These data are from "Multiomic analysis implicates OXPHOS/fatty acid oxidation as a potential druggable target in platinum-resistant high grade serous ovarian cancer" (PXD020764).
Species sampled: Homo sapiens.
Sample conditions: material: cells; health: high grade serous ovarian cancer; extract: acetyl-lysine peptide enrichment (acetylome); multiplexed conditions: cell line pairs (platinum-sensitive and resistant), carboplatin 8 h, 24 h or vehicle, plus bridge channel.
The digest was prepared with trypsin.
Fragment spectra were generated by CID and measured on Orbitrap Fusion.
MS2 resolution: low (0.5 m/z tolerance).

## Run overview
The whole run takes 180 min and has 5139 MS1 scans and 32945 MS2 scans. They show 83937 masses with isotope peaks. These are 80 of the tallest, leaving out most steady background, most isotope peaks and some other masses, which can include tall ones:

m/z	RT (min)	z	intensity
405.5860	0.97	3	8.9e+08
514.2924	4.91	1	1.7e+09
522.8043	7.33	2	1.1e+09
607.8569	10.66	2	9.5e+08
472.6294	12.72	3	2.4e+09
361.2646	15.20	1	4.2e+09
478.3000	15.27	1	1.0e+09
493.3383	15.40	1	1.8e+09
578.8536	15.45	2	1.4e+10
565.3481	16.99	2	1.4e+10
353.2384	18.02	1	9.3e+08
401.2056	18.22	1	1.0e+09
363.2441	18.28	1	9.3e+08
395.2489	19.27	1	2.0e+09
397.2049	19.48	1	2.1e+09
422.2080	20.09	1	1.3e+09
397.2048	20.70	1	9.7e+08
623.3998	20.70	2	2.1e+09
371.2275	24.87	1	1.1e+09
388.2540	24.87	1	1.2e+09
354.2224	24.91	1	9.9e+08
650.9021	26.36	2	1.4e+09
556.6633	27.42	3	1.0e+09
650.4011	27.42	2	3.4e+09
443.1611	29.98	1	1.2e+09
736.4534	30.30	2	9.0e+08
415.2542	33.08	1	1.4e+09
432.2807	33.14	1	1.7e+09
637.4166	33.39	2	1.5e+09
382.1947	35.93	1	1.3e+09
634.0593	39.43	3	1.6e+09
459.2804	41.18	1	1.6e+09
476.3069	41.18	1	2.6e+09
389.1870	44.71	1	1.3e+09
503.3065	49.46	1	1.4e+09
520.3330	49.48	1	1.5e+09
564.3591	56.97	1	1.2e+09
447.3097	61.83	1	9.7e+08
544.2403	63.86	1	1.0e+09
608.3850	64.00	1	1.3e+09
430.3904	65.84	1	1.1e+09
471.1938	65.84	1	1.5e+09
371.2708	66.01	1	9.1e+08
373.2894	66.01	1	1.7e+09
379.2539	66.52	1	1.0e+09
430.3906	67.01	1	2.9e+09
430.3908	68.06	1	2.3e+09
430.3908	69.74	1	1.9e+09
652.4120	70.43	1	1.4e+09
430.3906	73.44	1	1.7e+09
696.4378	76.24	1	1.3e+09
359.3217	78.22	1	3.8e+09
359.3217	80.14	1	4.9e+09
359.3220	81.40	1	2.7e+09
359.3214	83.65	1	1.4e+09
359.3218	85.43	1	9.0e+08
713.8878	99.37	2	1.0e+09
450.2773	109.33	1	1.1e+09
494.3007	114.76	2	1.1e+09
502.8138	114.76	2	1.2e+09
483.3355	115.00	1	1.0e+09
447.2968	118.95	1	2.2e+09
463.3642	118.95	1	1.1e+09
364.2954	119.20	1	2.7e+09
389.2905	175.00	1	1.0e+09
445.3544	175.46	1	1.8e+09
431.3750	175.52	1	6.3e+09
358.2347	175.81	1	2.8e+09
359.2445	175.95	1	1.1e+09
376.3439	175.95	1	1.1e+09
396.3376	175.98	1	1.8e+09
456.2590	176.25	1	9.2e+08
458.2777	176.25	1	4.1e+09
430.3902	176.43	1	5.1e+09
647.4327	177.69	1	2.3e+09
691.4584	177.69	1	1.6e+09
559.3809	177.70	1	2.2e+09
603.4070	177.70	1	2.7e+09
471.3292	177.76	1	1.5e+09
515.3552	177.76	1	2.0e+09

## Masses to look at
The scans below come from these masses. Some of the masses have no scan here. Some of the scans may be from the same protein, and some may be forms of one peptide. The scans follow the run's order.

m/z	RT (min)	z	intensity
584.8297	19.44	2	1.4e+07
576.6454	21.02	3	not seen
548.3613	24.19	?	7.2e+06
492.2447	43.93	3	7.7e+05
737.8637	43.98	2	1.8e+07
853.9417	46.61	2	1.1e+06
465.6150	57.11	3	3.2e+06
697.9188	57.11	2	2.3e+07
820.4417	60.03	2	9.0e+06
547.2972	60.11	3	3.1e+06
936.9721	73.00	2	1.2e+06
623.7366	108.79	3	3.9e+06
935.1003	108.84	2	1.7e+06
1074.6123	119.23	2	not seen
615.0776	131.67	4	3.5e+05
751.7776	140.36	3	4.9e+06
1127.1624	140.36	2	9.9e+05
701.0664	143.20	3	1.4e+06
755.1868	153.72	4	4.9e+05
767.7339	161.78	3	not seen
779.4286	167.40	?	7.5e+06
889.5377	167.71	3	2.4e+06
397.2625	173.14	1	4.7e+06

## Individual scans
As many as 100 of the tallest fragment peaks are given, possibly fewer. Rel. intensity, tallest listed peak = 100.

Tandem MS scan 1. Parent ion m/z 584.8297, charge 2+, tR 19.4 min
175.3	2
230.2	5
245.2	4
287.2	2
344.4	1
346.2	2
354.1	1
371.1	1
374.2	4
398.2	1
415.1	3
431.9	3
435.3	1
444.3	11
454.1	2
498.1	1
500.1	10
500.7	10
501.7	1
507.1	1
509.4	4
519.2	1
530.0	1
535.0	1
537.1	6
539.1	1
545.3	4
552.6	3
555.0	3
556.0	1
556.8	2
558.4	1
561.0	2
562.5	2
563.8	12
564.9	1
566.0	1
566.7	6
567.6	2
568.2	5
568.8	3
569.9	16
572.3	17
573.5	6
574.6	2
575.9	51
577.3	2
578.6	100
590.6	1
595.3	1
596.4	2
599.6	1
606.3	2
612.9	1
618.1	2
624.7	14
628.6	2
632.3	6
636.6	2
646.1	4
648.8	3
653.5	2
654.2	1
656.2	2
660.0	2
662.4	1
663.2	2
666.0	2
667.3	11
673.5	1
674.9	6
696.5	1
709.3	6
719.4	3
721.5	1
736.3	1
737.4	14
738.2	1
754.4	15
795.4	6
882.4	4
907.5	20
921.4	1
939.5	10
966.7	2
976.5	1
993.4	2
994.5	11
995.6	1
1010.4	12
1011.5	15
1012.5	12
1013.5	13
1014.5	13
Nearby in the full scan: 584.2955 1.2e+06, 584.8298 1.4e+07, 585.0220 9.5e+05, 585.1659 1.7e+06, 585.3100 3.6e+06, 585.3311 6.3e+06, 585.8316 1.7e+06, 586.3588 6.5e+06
Peptide: [+229.1629]-GSYSIK[+42.0106]SR
How sure: 99%
Could also be: none found
From: Rho GDP-dissociation inhibitor 1 (ARHGDIA, P52565)
Fragment matches: [(545.3, "y4"), (632.3, "y5"), (795.4, "y6"), (882.4, "y7"), (287.2, "b1"), (374.2, "b2"), (537.1, "b3"), (737.4, "b5"), (907.5, "b6"), (994.5, "b7"), (415.1, "y3-NH3"), (719.4, "b5-H2O"), (709.3, "a5"), (575.9, "p-H2O++"), (738.2, "b5 M+1"), (995.6, "b7 M+1")]

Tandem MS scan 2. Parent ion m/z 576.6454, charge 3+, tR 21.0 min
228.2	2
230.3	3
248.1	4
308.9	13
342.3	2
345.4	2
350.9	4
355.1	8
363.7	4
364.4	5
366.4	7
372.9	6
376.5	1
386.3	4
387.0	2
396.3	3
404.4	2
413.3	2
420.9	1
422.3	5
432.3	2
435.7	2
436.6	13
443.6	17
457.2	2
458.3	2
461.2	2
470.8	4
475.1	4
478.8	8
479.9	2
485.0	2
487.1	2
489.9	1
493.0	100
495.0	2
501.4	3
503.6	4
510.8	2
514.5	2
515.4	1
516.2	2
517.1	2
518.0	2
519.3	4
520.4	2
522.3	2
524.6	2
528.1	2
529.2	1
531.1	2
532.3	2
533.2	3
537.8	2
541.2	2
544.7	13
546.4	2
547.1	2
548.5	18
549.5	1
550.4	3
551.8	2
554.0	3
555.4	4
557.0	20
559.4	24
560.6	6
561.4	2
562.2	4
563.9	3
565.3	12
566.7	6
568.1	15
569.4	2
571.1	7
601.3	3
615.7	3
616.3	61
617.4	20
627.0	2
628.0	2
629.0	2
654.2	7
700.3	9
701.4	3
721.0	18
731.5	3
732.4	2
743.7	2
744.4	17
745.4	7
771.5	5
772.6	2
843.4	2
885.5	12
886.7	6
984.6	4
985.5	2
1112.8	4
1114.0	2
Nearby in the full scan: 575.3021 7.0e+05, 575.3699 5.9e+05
Peptide: [+229.1629]-QNEVANVQPSSK[+42.0106]R
How sure: 99%
Could also be: none found
From: PAX-interacting protein 1 (PAXIP1, Q6ZW49)
Fragment matches: [(432.3, "y3"), (519.3, "y4"), (616.3, "y5"), (308.9, "y5++"), (744.4, "y6"), (372.9, "y6++"), (422.3, "y7++"), (601.3, "b3"), (700.3, "b4"), (771.5, "b5"), (885.5, "b6"), (443.6, "b6++"), (984.6, "b7"), (493.0, "b7++"), (1112.8, "b8"), (557.0, "b8++"), (501.4, "y4-H2O"), (617.4, "y5 M+1"), (701.4, "b4 M+1"), (745.4, "y6 M+1"), (772.6, "b5 M+1"), (886.7, "b6 M+1"), (985.5, "b7 M+1")]

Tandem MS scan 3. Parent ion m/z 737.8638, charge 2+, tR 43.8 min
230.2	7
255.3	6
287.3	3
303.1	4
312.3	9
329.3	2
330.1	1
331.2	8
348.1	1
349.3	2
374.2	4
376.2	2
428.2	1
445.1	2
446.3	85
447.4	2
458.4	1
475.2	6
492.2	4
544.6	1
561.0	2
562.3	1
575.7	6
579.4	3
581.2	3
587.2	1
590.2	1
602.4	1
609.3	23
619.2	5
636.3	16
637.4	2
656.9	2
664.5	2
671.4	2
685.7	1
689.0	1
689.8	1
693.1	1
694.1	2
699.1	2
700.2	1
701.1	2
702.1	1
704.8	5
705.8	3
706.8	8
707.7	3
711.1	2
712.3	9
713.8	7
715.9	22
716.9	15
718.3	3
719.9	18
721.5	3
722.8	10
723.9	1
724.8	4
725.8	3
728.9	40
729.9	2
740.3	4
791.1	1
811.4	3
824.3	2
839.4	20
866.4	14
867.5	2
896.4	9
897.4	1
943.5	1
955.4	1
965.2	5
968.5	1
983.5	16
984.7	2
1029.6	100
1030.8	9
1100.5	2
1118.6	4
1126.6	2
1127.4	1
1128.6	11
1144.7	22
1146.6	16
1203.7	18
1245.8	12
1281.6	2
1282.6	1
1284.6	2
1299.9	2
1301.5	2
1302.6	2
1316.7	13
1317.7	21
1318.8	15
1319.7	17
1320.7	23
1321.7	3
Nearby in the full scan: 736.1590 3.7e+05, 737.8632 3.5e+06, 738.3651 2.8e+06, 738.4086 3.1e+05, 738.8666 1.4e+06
Peptide: [+229.1629]-TDYMVGSYGPR
How sure: 99%
Could also be: none found
From: Rho GDP-dissociation inhibitor 1 (ARHGDIA, P52565)
Fragment matches: [(492.2, "y4"), (579.4, "y5"), (636.3, "y6"), (866.4, "y8"), (1029.6, "y9"), (1144.7, "y10"), (331.2, "b1"), (446.3, "b2"), (609.3, "b3"), (740.3, "b4"), (839.4, "b5"), (896.4, "b6"), (983.5, "b7"), (1146.6, "b8"), (1203.7, "b9"), (255.3, "y2-NH3"), (312.3, "y3-NH3"), (475.2, "y4-NH3"), (619.2, "y6-NH3"), (718.3, "y7-NH3"), (1126.6, "y10-H2O"), (1128.6, "b8-H2O"), (303.1, "a1"), (581.2, "a3"), (712.3, "a4"), (811.4, "a5"), (1118.6, "a8"), (728.9, "p-H2O++"), (447.4, "b2 M+1"), (637.4, "y6 M+1"), (867.5, "y8 M+1"), (897.4, "b6 M+1"), (984.7, "b7 M+1"), (1030.8, "y9 M+1"), (1127.4, "y10-H2O M+1")]

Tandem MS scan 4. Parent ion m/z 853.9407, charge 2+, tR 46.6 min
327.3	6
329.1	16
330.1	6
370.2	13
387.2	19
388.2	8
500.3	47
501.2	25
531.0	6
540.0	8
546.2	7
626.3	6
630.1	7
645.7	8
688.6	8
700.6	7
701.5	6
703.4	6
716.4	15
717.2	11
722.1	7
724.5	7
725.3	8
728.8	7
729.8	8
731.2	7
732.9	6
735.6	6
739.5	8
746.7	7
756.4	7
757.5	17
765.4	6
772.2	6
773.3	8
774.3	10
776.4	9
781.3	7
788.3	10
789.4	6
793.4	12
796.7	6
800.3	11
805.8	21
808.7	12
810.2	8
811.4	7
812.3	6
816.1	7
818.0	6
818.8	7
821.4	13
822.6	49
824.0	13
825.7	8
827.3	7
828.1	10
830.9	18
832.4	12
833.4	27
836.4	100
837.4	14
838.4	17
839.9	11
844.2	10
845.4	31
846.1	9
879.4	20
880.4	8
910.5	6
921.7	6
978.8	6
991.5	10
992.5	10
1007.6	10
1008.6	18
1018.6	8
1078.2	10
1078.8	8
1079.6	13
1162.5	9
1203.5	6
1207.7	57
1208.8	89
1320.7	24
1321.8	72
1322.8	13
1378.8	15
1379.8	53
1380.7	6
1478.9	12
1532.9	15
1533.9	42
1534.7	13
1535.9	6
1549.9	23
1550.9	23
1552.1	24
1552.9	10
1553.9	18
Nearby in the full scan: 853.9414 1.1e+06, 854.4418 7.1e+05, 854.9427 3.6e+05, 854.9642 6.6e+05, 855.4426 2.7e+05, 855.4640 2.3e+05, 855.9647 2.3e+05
Peptide: [+229.1629]-VGC[+57.0215]K[+42.0106]YQAEIPDR
How sure: 99%
Could also be: none found
From: Metastasis-associated protein MTA2 (MTA2, O94776)
Fragment matches: [(387.2, "y3"), (500.3, "y4"), (991.5, "y8"), (1321.8, "y10"), (1378.8, "y11"), (329.1, "b1"), (546.2, "b3"), (716.4, "b4"), (879.4, "b5"), (1007.6, "b6"), (1207.7, "b8"), (1320.7, "b9"), (1532.9, "b11"), (370.2, "y3-NH3"), (880.4, "b5 M+1"), (1322.8, "y10 M+1")]

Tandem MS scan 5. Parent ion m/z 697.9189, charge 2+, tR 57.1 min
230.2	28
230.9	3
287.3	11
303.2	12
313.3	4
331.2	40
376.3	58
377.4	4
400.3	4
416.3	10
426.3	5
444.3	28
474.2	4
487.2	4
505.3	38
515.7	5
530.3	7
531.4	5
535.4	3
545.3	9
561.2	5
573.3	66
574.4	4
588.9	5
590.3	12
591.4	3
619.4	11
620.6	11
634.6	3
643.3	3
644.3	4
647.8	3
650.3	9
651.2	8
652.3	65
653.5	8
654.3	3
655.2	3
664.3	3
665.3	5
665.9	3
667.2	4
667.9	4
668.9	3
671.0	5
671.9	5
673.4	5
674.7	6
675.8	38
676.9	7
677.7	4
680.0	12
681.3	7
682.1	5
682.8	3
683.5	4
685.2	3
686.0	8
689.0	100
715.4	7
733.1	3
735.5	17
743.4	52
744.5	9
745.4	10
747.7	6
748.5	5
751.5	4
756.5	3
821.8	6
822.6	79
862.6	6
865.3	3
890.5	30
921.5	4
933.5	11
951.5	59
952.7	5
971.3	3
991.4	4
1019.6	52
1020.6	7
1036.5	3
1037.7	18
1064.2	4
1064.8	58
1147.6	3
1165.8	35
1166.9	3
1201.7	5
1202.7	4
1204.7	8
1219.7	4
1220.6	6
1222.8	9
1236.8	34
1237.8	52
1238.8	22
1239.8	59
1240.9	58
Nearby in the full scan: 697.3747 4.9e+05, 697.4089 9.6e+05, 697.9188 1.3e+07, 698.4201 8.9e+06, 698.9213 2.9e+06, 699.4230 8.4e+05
Peptide: [+229.1629]-TIEK[+42.0106]FEK[+229.1629]
How sure: 99%
Could also be: none found
From: Elongation factor 1-alpha 1 (EEF1A1, P68104) (or a close relative)
Fragment matches: [(376.3, "y1"), (505.3, "y2"), (652.3, "y3"), (822.6, "y4"), (951.5, "y5"), (331.2, "b1"), (444.3, "b2"), (573.3, "b3"), (743.4, "b4"), (890.5, "b5"), (1019.6, "b6"), (933.5, "y5-H2O"), (426.3, "b2-H2O"), (303.2, "a1"), (416.3, "a2"), (545.3, "a3"), (862.6, "a5"), (689.0, "p-H2O++"), (377.4, "y1 M+1"), (574.4, "b3 M+1"), (653.5, "y3 M+1"), (744.5, "b4 M+1"), (952.7, "y5 M+1"), (1020.6, "b6 M+1")]

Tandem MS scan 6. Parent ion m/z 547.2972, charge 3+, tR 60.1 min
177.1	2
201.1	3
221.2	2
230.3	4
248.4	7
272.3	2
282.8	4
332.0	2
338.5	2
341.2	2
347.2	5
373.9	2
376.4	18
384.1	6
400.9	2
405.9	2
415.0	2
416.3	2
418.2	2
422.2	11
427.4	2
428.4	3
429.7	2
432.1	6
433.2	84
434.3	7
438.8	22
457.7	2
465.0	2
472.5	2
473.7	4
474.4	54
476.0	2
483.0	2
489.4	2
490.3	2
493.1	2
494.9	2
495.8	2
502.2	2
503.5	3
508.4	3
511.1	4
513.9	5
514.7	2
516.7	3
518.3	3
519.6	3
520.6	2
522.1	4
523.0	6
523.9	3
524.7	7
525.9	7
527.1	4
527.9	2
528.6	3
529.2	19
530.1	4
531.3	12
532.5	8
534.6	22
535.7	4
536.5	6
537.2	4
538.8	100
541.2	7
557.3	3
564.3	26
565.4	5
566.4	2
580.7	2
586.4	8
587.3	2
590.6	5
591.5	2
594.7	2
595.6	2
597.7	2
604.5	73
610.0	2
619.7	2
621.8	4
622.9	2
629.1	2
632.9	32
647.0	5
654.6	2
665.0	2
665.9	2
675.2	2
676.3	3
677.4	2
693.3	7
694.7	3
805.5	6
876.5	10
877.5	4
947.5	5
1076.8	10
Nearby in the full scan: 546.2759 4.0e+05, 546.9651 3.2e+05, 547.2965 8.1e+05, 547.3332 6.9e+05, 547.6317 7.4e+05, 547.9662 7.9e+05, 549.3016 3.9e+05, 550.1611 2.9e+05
Peptide: [+229.1629]-FEK[+42.0106]EAAEMGK[+229.1629]
How sure: 99%
Could also be: none found
From: Elongation factor 1-alpha 1 (EEF1A1, P68104) (or a close relative)
Fragment matches: [(376.4, "y1"), (433.2, "y2"), (564.3, "y3"), (693.3, "y4"), (422.2, "y9+++"), (805.5, "b4"), (876.5, "b5"), (438.8, "b5++"), (474.4, "b6++"), (538.8, "b7++"), (604.5, "b8++"), (434.3, "y2 M+1"), (565.4, "y3 M+1"), (877.5, "b5 M+1")]

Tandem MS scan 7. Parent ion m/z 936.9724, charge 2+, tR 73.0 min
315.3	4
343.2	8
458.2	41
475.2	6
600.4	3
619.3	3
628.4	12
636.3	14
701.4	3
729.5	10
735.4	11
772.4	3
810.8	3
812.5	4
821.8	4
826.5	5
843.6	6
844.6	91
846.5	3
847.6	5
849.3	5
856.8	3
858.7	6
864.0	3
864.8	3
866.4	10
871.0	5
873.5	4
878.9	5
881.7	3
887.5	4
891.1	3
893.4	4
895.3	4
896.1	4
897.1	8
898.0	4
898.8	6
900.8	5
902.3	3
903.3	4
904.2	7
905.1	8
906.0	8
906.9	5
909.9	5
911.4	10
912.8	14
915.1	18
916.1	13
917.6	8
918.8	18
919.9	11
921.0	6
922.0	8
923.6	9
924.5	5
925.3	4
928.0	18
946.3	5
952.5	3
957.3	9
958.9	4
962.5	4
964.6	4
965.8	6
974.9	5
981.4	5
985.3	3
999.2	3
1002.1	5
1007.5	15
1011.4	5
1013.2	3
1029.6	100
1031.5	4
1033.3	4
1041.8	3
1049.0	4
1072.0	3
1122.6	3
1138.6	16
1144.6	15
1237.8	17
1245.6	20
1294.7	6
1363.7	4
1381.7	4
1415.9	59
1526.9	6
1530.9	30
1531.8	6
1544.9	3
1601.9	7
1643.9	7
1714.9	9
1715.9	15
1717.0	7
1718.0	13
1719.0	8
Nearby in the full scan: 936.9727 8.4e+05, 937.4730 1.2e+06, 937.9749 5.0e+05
Against scan 3, this peptide measures about 398.22 Da heavier. Shared peaks include that scan's y6, y8, y9 and y10. Shifted by that mass: that scan's b1 to 729.5 (b4 here), b2 to 844.6 (b5 here), b3 to 1007.5 (b6 here), b4 to 1138.6 (b7 here), b5 to 1237.8 (b8 here).
Peptide: [+229.1629]-IDK[+42.0106]TDYMVGSYGPR
How sure: 99%
Could also be: none found
From: Rho GDP-dissociation inhibitor 1 (ARHGDIA, P52565)
Fragment matches: [(636.3, "y6"), (735.4, "y7"), (866.4, "y8"), (1029.6, "y9"), (1144.6, "y10"), (1245.6, "y11"), (1415.9, "y12"), (1530.9, "y13"), (343.2, "b1"), (458.2, "b2"), (628.4, "b3"), (729.5, "b4"), (844.6, "b5"), (1007.5, "b6"), (1138.6, "b7"), (1237.8, "b8"), (1294.7, "b9"), (1381.7, "b10"), (1544.9, "b11"), (1601.9, "b12"), (475.2, "y4-NH3"), (826.5, "b5-H2O"), (1363.7, "b10-H2O"), (1526.9, "b11-H2O"), (315.3, "a1"), (600.4, "a3"), (701.4, "a4"), (928.0, "p-H2O++"), (1531.8, "y13 M+1")]

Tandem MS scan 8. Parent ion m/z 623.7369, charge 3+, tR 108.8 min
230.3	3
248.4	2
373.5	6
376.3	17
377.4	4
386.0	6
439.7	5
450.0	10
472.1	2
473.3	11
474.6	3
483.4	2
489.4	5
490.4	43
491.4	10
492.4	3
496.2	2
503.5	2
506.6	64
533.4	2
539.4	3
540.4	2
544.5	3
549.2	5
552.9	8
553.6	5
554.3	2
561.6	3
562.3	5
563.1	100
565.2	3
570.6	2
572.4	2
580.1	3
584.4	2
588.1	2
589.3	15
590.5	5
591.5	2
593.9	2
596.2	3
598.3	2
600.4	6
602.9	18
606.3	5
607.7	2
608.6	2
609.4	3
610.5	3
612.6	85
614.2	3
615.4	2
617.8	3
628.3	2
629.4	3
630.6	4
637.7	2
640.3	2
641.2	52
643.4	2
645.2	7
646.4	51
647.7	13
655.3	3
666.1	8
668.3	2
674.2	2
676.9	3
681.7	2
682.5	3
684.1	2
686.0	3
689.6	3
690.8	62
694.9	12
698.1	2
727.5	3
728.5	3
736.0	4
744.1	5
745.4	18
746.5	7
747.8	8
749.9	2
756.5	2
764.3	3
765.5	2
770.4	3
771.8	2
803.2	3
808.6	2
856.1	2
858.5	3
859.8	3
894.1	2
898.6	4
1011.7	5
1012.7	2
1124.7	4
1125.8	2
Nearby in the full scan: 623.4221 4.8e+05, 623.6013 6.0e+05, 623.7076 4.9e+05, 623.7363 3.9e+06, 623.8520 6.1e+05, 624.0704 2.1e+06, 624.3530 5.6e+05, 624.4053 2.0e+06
Peptide: [+229.1629]-TLGVK[+42.0106]QLIVGVNK[+229.1629]
How sure: 99%
Could also be: none found
From: Elongation factor 1-alpha 1 (EEF1A1, P68104) (or a close relative)
Fragment matches: [(376.3, "y1"), (490.4, "y2"), (589.3, "y3"), (646.4, "y4"), (745.4, "y5"), (858.5, "y6"), (600.4, "b4"), (898.6, "b6"), (450.0, "b6++"), (1011.7, "b7"), (506.6, "b7++"), (1124.7, "b8"), (563.1, "b8++"), (612.6, "b9++"), (641.2, "b10++"), (690.8, "b11++"), (629.4, "y4-NH3"), (473.3, "a3"), (377.4, "y1 M+1"), (491.4, "y2 M+1"), (590.5, "y3 M+1"), (746.5, "y5 M+1"), (1012.7, "b7 M+1"), (1125.8, "b8 M+1")]

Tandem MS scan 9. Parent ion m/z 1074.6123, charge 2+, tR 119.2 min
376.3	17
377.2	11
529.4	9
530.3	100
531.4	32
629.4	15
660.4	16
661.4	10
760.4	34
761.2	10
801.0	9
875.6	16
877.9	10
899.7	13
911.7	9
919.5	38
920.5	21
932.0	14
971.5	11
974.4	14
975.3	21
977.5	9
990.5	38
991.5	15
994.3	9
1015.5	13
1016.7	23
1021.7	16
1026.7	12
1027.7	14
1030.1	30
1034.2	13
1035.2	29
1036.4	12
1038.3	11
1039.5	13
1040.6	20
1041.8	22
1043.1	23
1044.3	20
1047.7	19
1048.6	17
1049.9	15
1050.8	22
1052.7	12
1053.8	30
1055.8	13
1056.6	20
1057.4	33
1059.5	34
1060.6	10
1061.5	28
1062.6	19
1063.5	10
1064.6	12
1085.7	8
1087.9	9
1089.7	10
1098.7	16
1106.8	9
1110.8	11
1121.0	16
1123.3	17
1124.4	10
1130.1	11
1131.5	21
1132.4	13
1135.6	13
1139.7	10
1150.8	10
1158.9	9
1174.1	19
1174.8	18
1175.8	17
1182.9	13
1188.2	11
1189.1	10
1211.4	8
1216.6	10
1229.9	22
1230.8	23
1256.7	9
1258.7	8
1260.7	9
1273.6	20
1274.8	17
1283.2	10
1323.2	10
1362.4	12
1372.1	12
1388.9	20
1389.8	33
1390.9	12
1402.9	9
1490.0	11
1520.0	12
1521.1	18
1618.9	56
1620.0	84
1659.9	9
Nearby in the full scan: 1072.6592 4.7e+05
Peptide: [+229.1629]-FLK[+42.0106]SGDAAIVDMVPGK[+229.1629]
How sure: 99%
Could also be: none found
From: Elongation factor 1-alpha 1 (EEF1A1, P68104) (or a close relative)
Fragment matches: [(376.3, "y1"), (530.3, "y3"), (629.4, "y4"), (760.4, "y5"), (875.6, "y6"), (974.4, "y7"), (1229.9, "y10"), (660.4, "b3"), (919.5, "b6"), (990.5, "b7"), (1061.5, "b8"), (1174.8, "b9"), (1273.6, "b10"), (1388.9, "b11"), (1618.9, "b13"), (1256.7, "b10-NH3"), (531.4, "y3 M+1"), (761.2, "y5 M+1"), (920.5, "b6 M+1"), (991.5, "b7 M+1"), (1062.6, "b8 M+1"), (1274.8, "b10 M+1")]

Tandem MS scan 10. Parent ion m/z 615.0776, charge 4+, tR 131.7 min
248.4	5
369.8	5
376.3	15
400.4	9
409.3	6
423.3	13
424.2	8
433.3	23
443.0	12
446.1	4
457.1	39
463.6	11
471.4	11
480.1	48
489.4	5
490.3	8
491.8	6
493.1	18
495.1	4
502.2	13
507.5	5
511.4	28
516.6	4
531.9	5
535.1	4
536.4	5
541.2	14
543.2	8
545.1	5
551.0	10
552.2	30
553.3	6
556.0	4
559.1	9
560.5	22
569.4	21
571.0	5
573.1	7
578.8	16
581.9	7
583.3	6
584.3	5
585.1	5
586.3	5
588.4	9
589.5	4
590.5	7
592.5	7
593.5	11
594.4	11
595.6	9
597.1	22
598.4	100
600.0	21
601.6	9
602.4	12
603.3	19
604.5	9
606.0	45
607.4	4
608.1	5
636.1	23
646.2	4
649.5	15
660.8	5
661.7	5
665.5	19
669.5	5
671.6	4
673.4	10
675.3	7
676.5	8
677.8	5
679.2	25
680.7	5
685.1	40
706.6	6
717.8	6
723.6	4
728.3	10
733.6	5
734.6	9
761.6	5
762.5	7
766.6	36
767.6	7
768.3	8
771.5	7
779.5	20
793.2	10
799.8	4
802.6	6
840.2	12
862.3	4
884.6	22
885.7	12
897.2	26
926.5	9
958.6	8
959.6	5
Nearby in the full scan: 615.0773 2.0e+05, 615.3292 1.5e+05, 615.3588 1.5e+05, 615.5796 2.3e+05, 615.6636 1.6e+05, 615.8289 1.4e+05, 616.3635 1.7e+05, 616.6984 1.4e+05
Peptide: [+229.1629]-RNDYVHALVAYFNIEFTR
How sure: 99%
Could also be: none found
From: Protein arginine N-methyltransferase 1 (PRMT1, Q99873)
Fragment matches: [(423.3, "y3"), (552.2, "y4"), (665.5, "y5"), (779.5, "y6"), (926.5, "y7"), (600.0, "b8++"), (649.5, "b9++"), (685.1, "b10++"), (457.1, "b10+++"), (766.6, "b11++"), (840.2, "b12++"), (897.2, "b13++"), (598.4, "b13+++ or b3-NH3"), (553.3, "y4 M+1")]

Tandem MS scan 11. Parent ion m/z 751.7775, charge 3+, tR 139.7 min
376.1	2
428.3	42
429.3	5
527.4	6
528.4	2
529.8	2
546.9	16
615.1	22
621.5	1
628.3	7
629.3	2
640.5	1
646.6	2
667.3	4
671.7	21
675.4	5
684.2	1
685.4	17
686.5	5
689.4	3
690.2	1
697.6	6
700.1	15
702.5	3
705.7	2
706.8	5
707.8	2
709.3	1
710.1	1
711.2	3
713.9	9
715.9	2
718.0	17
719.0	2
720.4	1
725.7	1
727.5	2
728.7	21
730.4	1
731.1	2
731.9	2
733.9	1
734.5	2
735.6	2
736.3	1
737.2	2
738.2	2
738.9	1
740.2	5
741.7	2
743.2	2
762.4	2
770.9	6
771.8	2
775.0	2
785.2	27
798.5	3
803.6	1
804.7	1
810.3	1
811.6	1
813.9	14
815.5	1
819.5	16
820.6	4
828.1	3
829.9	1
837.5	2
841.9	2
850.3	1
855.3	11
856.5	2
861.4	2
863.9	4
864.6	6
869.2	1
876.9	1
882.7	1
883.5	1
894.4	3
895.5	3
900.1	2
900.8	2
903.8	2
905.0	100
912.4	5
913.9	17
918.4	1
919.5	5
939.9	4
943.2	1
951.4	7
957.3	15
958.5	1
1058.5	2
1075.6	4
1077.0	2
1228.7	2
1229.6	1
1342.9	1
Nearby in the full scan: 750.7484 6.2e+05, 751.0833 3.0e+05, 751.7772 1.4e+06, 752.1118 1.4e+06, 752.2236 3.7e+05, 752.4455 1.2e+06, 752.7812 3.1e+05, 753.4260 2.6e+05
Peptide: [+229.1629]-LPLQDVYK[+42.0106]IGGIGTVPVGR
How sure: 99%
Could also be: none found
From: Elongation factor 1-alpha 1 (EEF1A1, P68104) (or a close relative)
Fragment matches: [(527.4, "y5"), (628.3, "y6"), (685.4, "y7"), (798.5, "y8"), (912.4, "y10"), (895.5, "b6"), (615.1, "b8++"), (671.7, "b9++"), (700.1, "b10++"), (728.7, "b11++"), (785.2, "b12++"), (813.9, "b13++"), (863.9, "b14++"), (913.9, "b15++"), (667.3, "y7-H2O"), (428.3, "y4 or y9++"), (905.0, "b15-H2O++ or b15-NH3++"), (528.4, "y5 M+1"), (629.3, "y6 M+1"), (686.5, "y7 M+1")]

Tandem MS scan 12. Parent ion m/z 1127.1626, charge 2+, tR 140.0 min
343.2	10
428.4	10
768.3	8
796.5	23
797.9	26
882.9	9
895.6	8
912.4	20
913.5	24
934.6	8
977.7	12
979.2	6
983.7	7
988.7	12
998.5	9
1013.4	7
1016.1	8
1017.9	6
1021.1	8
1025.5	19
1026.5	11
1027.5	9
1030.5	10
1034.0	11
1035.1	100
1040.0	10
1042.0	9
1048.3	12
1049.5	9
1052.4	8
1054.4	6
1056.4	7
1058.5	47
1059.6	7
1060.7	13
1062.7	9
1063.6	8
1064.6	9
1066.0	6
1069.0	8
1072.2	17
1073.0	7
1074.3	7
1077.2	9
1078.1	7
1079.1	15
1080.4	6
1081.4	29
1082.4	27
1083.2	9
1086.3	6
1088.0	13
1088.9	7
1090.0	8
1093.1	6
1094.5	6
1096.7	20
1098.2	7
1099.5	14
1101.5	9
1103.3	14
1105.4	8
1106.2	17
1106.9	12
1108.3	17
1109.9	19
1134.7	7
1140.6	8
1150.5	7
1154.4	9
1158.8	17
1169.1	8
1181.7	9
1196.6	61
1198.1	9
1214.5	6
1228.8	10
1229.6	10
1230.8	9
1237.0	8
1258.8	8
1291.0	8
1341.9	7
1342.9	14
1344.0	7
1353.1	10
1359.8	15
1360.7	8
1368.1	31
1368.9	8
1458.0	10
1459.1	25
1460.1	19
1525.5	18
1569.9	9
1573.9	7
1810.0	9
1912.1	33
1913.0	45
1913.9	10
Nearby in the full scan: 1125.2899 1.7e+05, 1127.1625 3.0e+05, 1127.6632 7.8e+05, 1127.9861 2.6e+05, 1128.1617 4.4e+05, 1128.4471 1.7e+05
Peptide: [+229.1629]-LPLQDVYK[+42.0106]IGGIGTVPVGR
How sure: 90%
Could also be: none found
From: Elongation factor 1-alpha 1 (EEF1A1, P68104) (or a close relative)
Fragment matches: [(912.4, "y10"), (1025.5, "y11"), (1458.0, "y14"), (343.2, "b1"), (796.5, "b5"), (1058.5, "b7"), (1228.8, "b8"), (913.5, "b15++"), (768.3, "a5"), (1030.5, "a7"), (428.4, "y4 or y9++"), (1026.5, "y11 M+1"), (1059.6, "b7 M+1")]

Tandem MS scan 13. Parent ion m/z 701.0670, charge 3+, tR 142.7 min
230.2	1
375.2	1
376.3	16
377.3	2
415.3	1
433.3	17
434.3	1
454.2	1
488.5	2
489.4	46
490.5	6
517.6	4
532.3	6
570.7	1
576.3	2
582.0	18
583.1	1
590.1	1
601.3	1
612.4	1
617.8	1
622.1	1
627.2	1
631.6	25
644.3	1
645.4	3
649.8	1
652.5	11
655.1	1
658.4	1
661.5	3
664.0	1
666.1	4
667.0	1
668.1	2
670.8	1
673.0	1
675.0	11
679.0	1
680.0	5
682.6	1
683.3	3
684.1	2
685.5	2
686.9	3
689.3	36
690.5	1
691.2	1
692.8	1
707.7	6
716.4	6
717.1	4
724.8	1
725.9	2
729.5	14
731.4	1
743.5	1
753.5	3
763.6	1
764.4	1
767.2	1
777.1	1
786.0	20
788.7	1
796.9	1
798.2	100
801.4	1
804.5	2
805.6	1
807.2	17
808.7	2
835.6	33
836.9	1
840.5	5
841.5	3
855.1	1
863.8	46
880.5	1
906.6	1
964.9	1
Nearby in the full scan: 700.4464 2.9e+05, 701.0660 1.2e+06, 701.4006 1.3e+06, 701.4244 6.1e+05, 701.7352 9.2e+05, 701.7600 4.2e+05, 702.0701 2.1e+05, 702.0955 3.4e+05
Peptide: [+229.1629]-YEEIVK[+42.0106]EVSTYIK[+229.1629]
How sure: 99%
Could also be: none found
From: Elongation factor 1-alpha 1 (EEF1A1, P68104) (or a close relative)
Fragment matches: [(376.3, "y1"), (489.4, "y2"), (652.5, "y3"), (753.5, "y4"), (840.5, "y5"), (517.6, "b6++"), (582.0, "b7++"), (631.6, "b8++"), (675.0, "b9++"), (807.2, "b11++"), (863.8, "b12++"), (666.1, "b9-H2O++"), (716.4, "b10-H2O++"), (798.2, "b11-H2O++"), (835.6, "a5"), (490.5, "y2 M+1"), (841.5, "y5 M+1")]

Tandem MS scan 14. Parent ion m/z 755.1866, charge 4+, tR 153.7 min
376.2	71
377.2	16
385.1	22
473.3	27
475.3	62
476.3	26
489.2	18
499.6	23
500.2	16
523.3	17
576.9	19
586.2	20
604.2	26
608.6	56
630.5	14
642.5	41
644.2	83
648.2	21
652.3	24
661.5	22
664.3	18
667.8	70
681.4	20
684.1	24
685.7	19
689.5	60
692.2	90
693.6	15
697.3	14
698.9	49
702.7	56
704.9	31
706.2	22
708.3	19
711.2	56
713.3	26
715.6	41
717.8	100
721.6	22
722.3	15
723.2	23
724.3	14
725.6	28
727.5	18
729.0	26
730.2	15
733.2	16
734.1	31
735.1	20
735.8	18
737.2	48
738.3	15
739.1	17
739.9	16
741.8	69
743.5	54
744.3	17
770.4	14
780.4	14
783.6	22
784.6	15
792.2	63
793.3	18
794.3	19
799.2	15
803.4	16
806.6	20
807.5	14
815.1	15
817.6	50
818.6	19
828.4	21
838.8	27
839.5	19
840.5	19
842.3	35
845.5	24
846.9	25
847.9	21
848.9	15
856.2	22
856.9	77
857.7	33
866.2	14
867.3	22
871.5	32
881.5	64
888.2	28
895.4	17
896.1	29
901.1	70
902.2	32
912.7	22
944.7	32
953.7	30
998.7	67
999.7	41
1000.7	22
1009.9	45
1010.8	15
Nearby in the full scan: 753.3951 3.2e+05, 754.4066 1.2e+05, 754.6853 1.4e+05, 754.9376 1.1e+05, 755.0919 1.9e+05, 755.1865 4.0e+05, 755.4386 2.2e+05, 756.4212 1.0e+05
Peptide: [+229.1629]-VETGVLK[+42.0106]PGMVVTFAPVNVTTEVK[+229.1629] via the M+2 peak
How sure: 95%
Could also be: none found
From: Elongation factor 1-alpha 1 (EEF1A1, P68104) (or a close relative)
Fragment matches: [(376.2, "y1"), (475.3, "y2"), (806.6, "y5"), (817.6, "y13++"), (867.3, "y14++"), (1009.9, "y17++"), (715.6, "b5"), (828.4, "b6"), (998.7, "b7"), (642.5, "b10++"), (692.2, "b11++"), (741.8, "b12++"), (792.2, "b13++"), (901.1, "b15++"), (377.2, "y1 M+1"), (476.3, "y2 M+1"), (999.7, "b7 M+1")]

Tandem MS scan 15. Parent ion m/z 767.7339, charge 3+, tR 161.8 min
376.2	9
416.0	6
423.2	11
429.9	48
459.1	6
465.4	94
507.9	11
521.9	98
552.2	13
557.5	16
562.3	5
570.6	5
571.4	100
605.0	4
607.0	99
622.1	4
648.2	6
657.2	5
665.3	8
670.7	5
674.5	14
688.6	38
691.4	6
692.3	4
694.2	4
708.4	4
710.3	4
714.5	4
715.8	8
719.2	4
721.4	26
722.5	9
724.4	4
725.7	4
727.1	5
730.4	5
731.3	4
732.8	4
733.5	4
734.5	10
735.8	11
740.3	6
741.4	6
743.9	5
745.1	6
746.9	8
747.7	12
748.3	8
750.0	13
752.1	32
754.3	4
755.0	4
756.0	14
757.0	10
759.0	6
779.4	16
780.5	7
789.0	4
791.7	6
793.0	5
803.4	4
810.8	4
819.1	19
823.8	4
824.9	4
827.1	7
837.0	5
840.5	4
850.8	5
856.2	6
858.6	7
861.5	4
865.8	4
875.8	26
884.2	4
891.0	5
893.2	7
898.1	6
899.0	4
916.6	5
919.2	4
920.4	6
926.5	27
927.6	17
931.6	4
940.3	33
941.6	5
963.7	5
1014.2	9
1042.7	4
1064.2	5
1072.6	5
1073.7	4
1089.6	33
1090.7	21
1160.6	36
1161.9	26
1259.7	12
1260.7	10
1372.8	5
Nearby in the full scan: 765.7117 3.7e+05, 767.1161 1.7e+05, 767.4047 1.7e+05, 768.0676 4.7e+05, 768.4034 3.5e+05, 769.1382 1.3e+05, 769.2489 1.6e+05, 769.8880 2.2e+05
Compared with scan 10, this peptide measures about 156.10 Da lighter. The peaks in common include scan 10's y3, y4, y5, y6 and y7. Shifted by that mass, divided by the ion's charge: that scan's b8++ to 521.9 (b7++ here), b9++ to 571.4 (b8++ here), b10++ to 607.0 (b9++ here), b11++ to 688.6 (b10++ here), b13++ to 819.1 (b12++ here).
Peptide: [+229.1629]-NDYVHALVAYFNIEFTR
How sure: 99%
Could also be: none found
From: Protein arginine N-methyltransferase 1 (PRMT1, Q99873)
Fragment matches: [(423.2, "y3"), (552.2, "y4"), (665.3, "y5"), (779.4, "y6"), (926.5, "y7"), (1089.6, "y8"), (1160.6, "y9"), (1259.7, "y10"), (1372.8, "y11"), (721.4, "b4"), (429.9, "b5++"), (465.4, "b6++"), (521.9, "b7++"), (571.4, "b8++"), (607.0, "b9++"), (688.6, "b10++"), (819.1, "b12++"), (875.8, "b13++"), (940.3, "b14++"), (780.5, "y6 M+1"), (927.6, "y7 M+1"), (1090.7, "y8 M+1"), (1260.7, "y10 M+1")]

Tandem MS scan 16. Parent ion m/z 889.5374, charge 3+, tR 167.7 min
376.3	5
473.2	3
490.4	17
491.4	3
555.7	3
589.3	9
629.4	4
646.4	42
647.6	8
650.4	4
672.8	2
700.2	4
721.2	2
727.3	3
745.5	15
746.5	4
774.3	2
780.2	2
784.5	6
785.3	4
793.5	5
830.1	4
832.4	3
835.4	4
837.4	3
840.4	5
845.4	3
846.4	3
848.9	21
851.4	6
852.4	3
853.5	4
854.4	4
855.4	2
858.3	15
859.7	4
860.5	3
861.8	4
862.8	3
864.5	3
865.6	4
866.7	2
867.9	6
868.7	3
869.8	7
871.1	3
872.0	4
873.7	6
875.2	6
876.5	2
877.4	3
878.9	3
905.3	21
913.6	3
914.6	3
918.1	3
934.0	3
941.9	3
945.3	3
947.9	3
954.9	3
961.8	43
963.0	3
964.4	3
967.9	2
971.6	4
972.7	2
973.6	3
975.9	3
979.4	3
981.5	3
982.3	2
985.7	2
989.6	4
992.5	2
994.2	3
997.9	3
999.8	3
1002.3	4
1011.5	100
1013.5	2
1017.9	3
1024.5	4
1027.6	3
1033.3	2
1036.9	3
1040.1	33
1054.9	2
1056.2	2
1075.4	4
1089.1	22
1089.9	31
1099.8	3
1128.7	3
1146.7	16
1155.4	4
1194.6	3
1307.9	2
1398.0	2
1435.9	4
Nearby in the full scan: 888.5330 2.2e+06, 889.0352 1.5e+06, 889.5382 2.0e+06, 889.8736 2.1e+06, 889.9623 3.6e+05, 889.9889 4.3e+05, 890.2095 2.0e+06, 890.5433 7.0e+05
Compared with scan 8, this peptide measures about 797.40 Da heavier. Shared peaks include scan 8's y1, y2, y3, y4 and y5. Moved by the same mass, divided by the ion's charge: scan 8's b6++ to 848.9 (b13++ here), b7++ to 905.3 (b14++ here), b8++ to 961.8 (b15++ here), b9++ to 1011.5 (b16++ here), b10++ to 1040.1 (b17++ here).
Peptide: [+229.1629]-EHALLAYTLGVK[+42.0106]QLIVGVNK[+229.1629]
How sure: 99%
Could also be: none found
From: Elongation factor 1-alpha 1 (EEF1A1, P68104) (or a close relative)
Fragment matches: [(376.3, "y1"), (490.4, "y2"), (589.3, "y3"), (646.4, "y4"), (745.5, "y5"), (971.6, "y7"), (1099.8, "y8"), (994.2, "y16++"), (793.5, "b5"), (864.5, "b6"), (1027.6, "b7"), (1128.7, "b8"), (784.5, "b12++"), (848.9, "b13++"), (905.3, "b14++"), (961.8, "b15++"), (1011.5, "b16++"), (1040.1, "b17++"), (1089.1, "b18++"), (629.4, "y4-NH3"), (491.4, "y2 M+1"), (647.6, "y4 M+1"), (746.5, "y5 M+1"), (972.7, "y7 M+1")]

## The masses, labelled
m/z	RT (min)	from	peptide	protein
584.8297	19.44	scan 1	[+229.1629]-GSYSIK[+42.0106]SR	ARHGDIA
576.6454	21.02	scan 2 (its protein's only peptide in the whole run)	[+229.1629]-QNEVANVQPSSK[+42.0106]R	PAXIP1 (rests on one peptide)
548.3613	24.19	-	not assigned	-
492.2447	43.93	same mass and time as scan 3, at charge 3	[+229.1629]-TDYMVGSYGPR	ARHGDIA
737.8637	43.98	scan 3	[+229.1629]-TDYMVGSYGPR	ARHGDIA
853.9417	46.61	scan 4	[+229.1629]-VGC[+57.0215]K[+42.0106]YQAEIPDR	MTA2
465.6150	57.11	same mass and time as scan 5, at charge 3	[+229.1629]-TIEK[+42.0106]FEK[+229.1629]	EEF1A1 (or a close relative)
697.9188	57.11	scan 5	[+229.1629]-TIEK[+42.0106]FEK[+229.1629]	EEF1A1 (or a close relative)
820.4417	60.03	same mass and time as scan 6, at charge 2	[+229.1629]-FEK[+42.0106]EAAEMGK[+229.1629]	EEF1A1 (or a close relative)
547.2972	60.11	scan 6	[+229.1629]-FEK[+42.0106]EAAEMGK[+229.1629]	EEF1A1 (or a close relative)
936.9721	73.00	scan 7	[+229.1629]-IDK[+42.0106]TDYMVGSYGPR	ARHGDIA
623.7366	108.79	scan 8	[+229.1629]-TLGVK[+42.0106]QLIVGVNK[+229.1629]	EEF1A1 (or a close relative)
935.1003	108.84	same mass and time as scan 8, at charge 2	[+229.1629]-TLGVK[+42.0106]QLIVGVNK[+229.1629]	EEF1A1 (or a close relative)
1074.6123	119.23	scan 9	[+229.1629]-FLK[+42.0106]SGDAAIVDMVPGK[+229.1629]	EEF1A1 (or a close relative)
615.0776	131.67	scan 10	[+229.1629]-RNDYVHALVAYFNIEFTR	PRMT1
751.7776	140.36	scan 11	[+229.1629]-LPLQDVYK[+42.0106]IGGIGTVPVGR	EEF1A1 (or a close relative)
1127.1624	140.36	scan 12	[+229.1629]-LPLQDVYK[+42.0106]IGGIGTVPVGR	EEF1A1 (or a close relative)
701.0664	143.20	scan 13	[+229.1629]-YEEIVK[+42.0106]EVSTYIK[+229.1629]	EEF1A1 (or a close relative)
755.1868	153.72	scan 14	[+229.1629]-VETGVLK[+42.0106]PGMVVTFAPVNVTTEVK[+229.1629] via the M+2 peak	EEF1A1 (or a close relative)
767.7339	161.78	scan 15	[+229.1629]-NDYVHALVAYFNIEFTR	PRMT1
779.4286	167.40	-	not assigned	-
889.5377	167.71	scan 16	[+229.1629]-EHALLAYTLGVK[+42.0106]QLIVGVNK[+229.1629]	EEF1A1 (or a close relative)
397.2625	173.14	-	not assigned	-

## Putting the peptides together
- Scans 1, 3 and 7: 3 peptides of Rho GDP-dissociation inhibitor 1 (ARHGDIA, P52565). These scans cover residues 139-152 and 173-180 of its 204 residues.
- Scans 5, 6, 8, 9, 11, 12, 13, 14 and 16: 8 peptides of Elongation factor 1-alpha 1 (EEF1A1, P68104). These scans cover residues 38-51, 135-154, 167-179, 248-290 and 393-408 of its 462 residues. Each could also come from a close relative.
- Scans 10 and 15: 2 peptides of Protein arginine N-methyltransferase 1 (PRMT1, Q99873). These scans cover residues 277-294 of its 371 residues.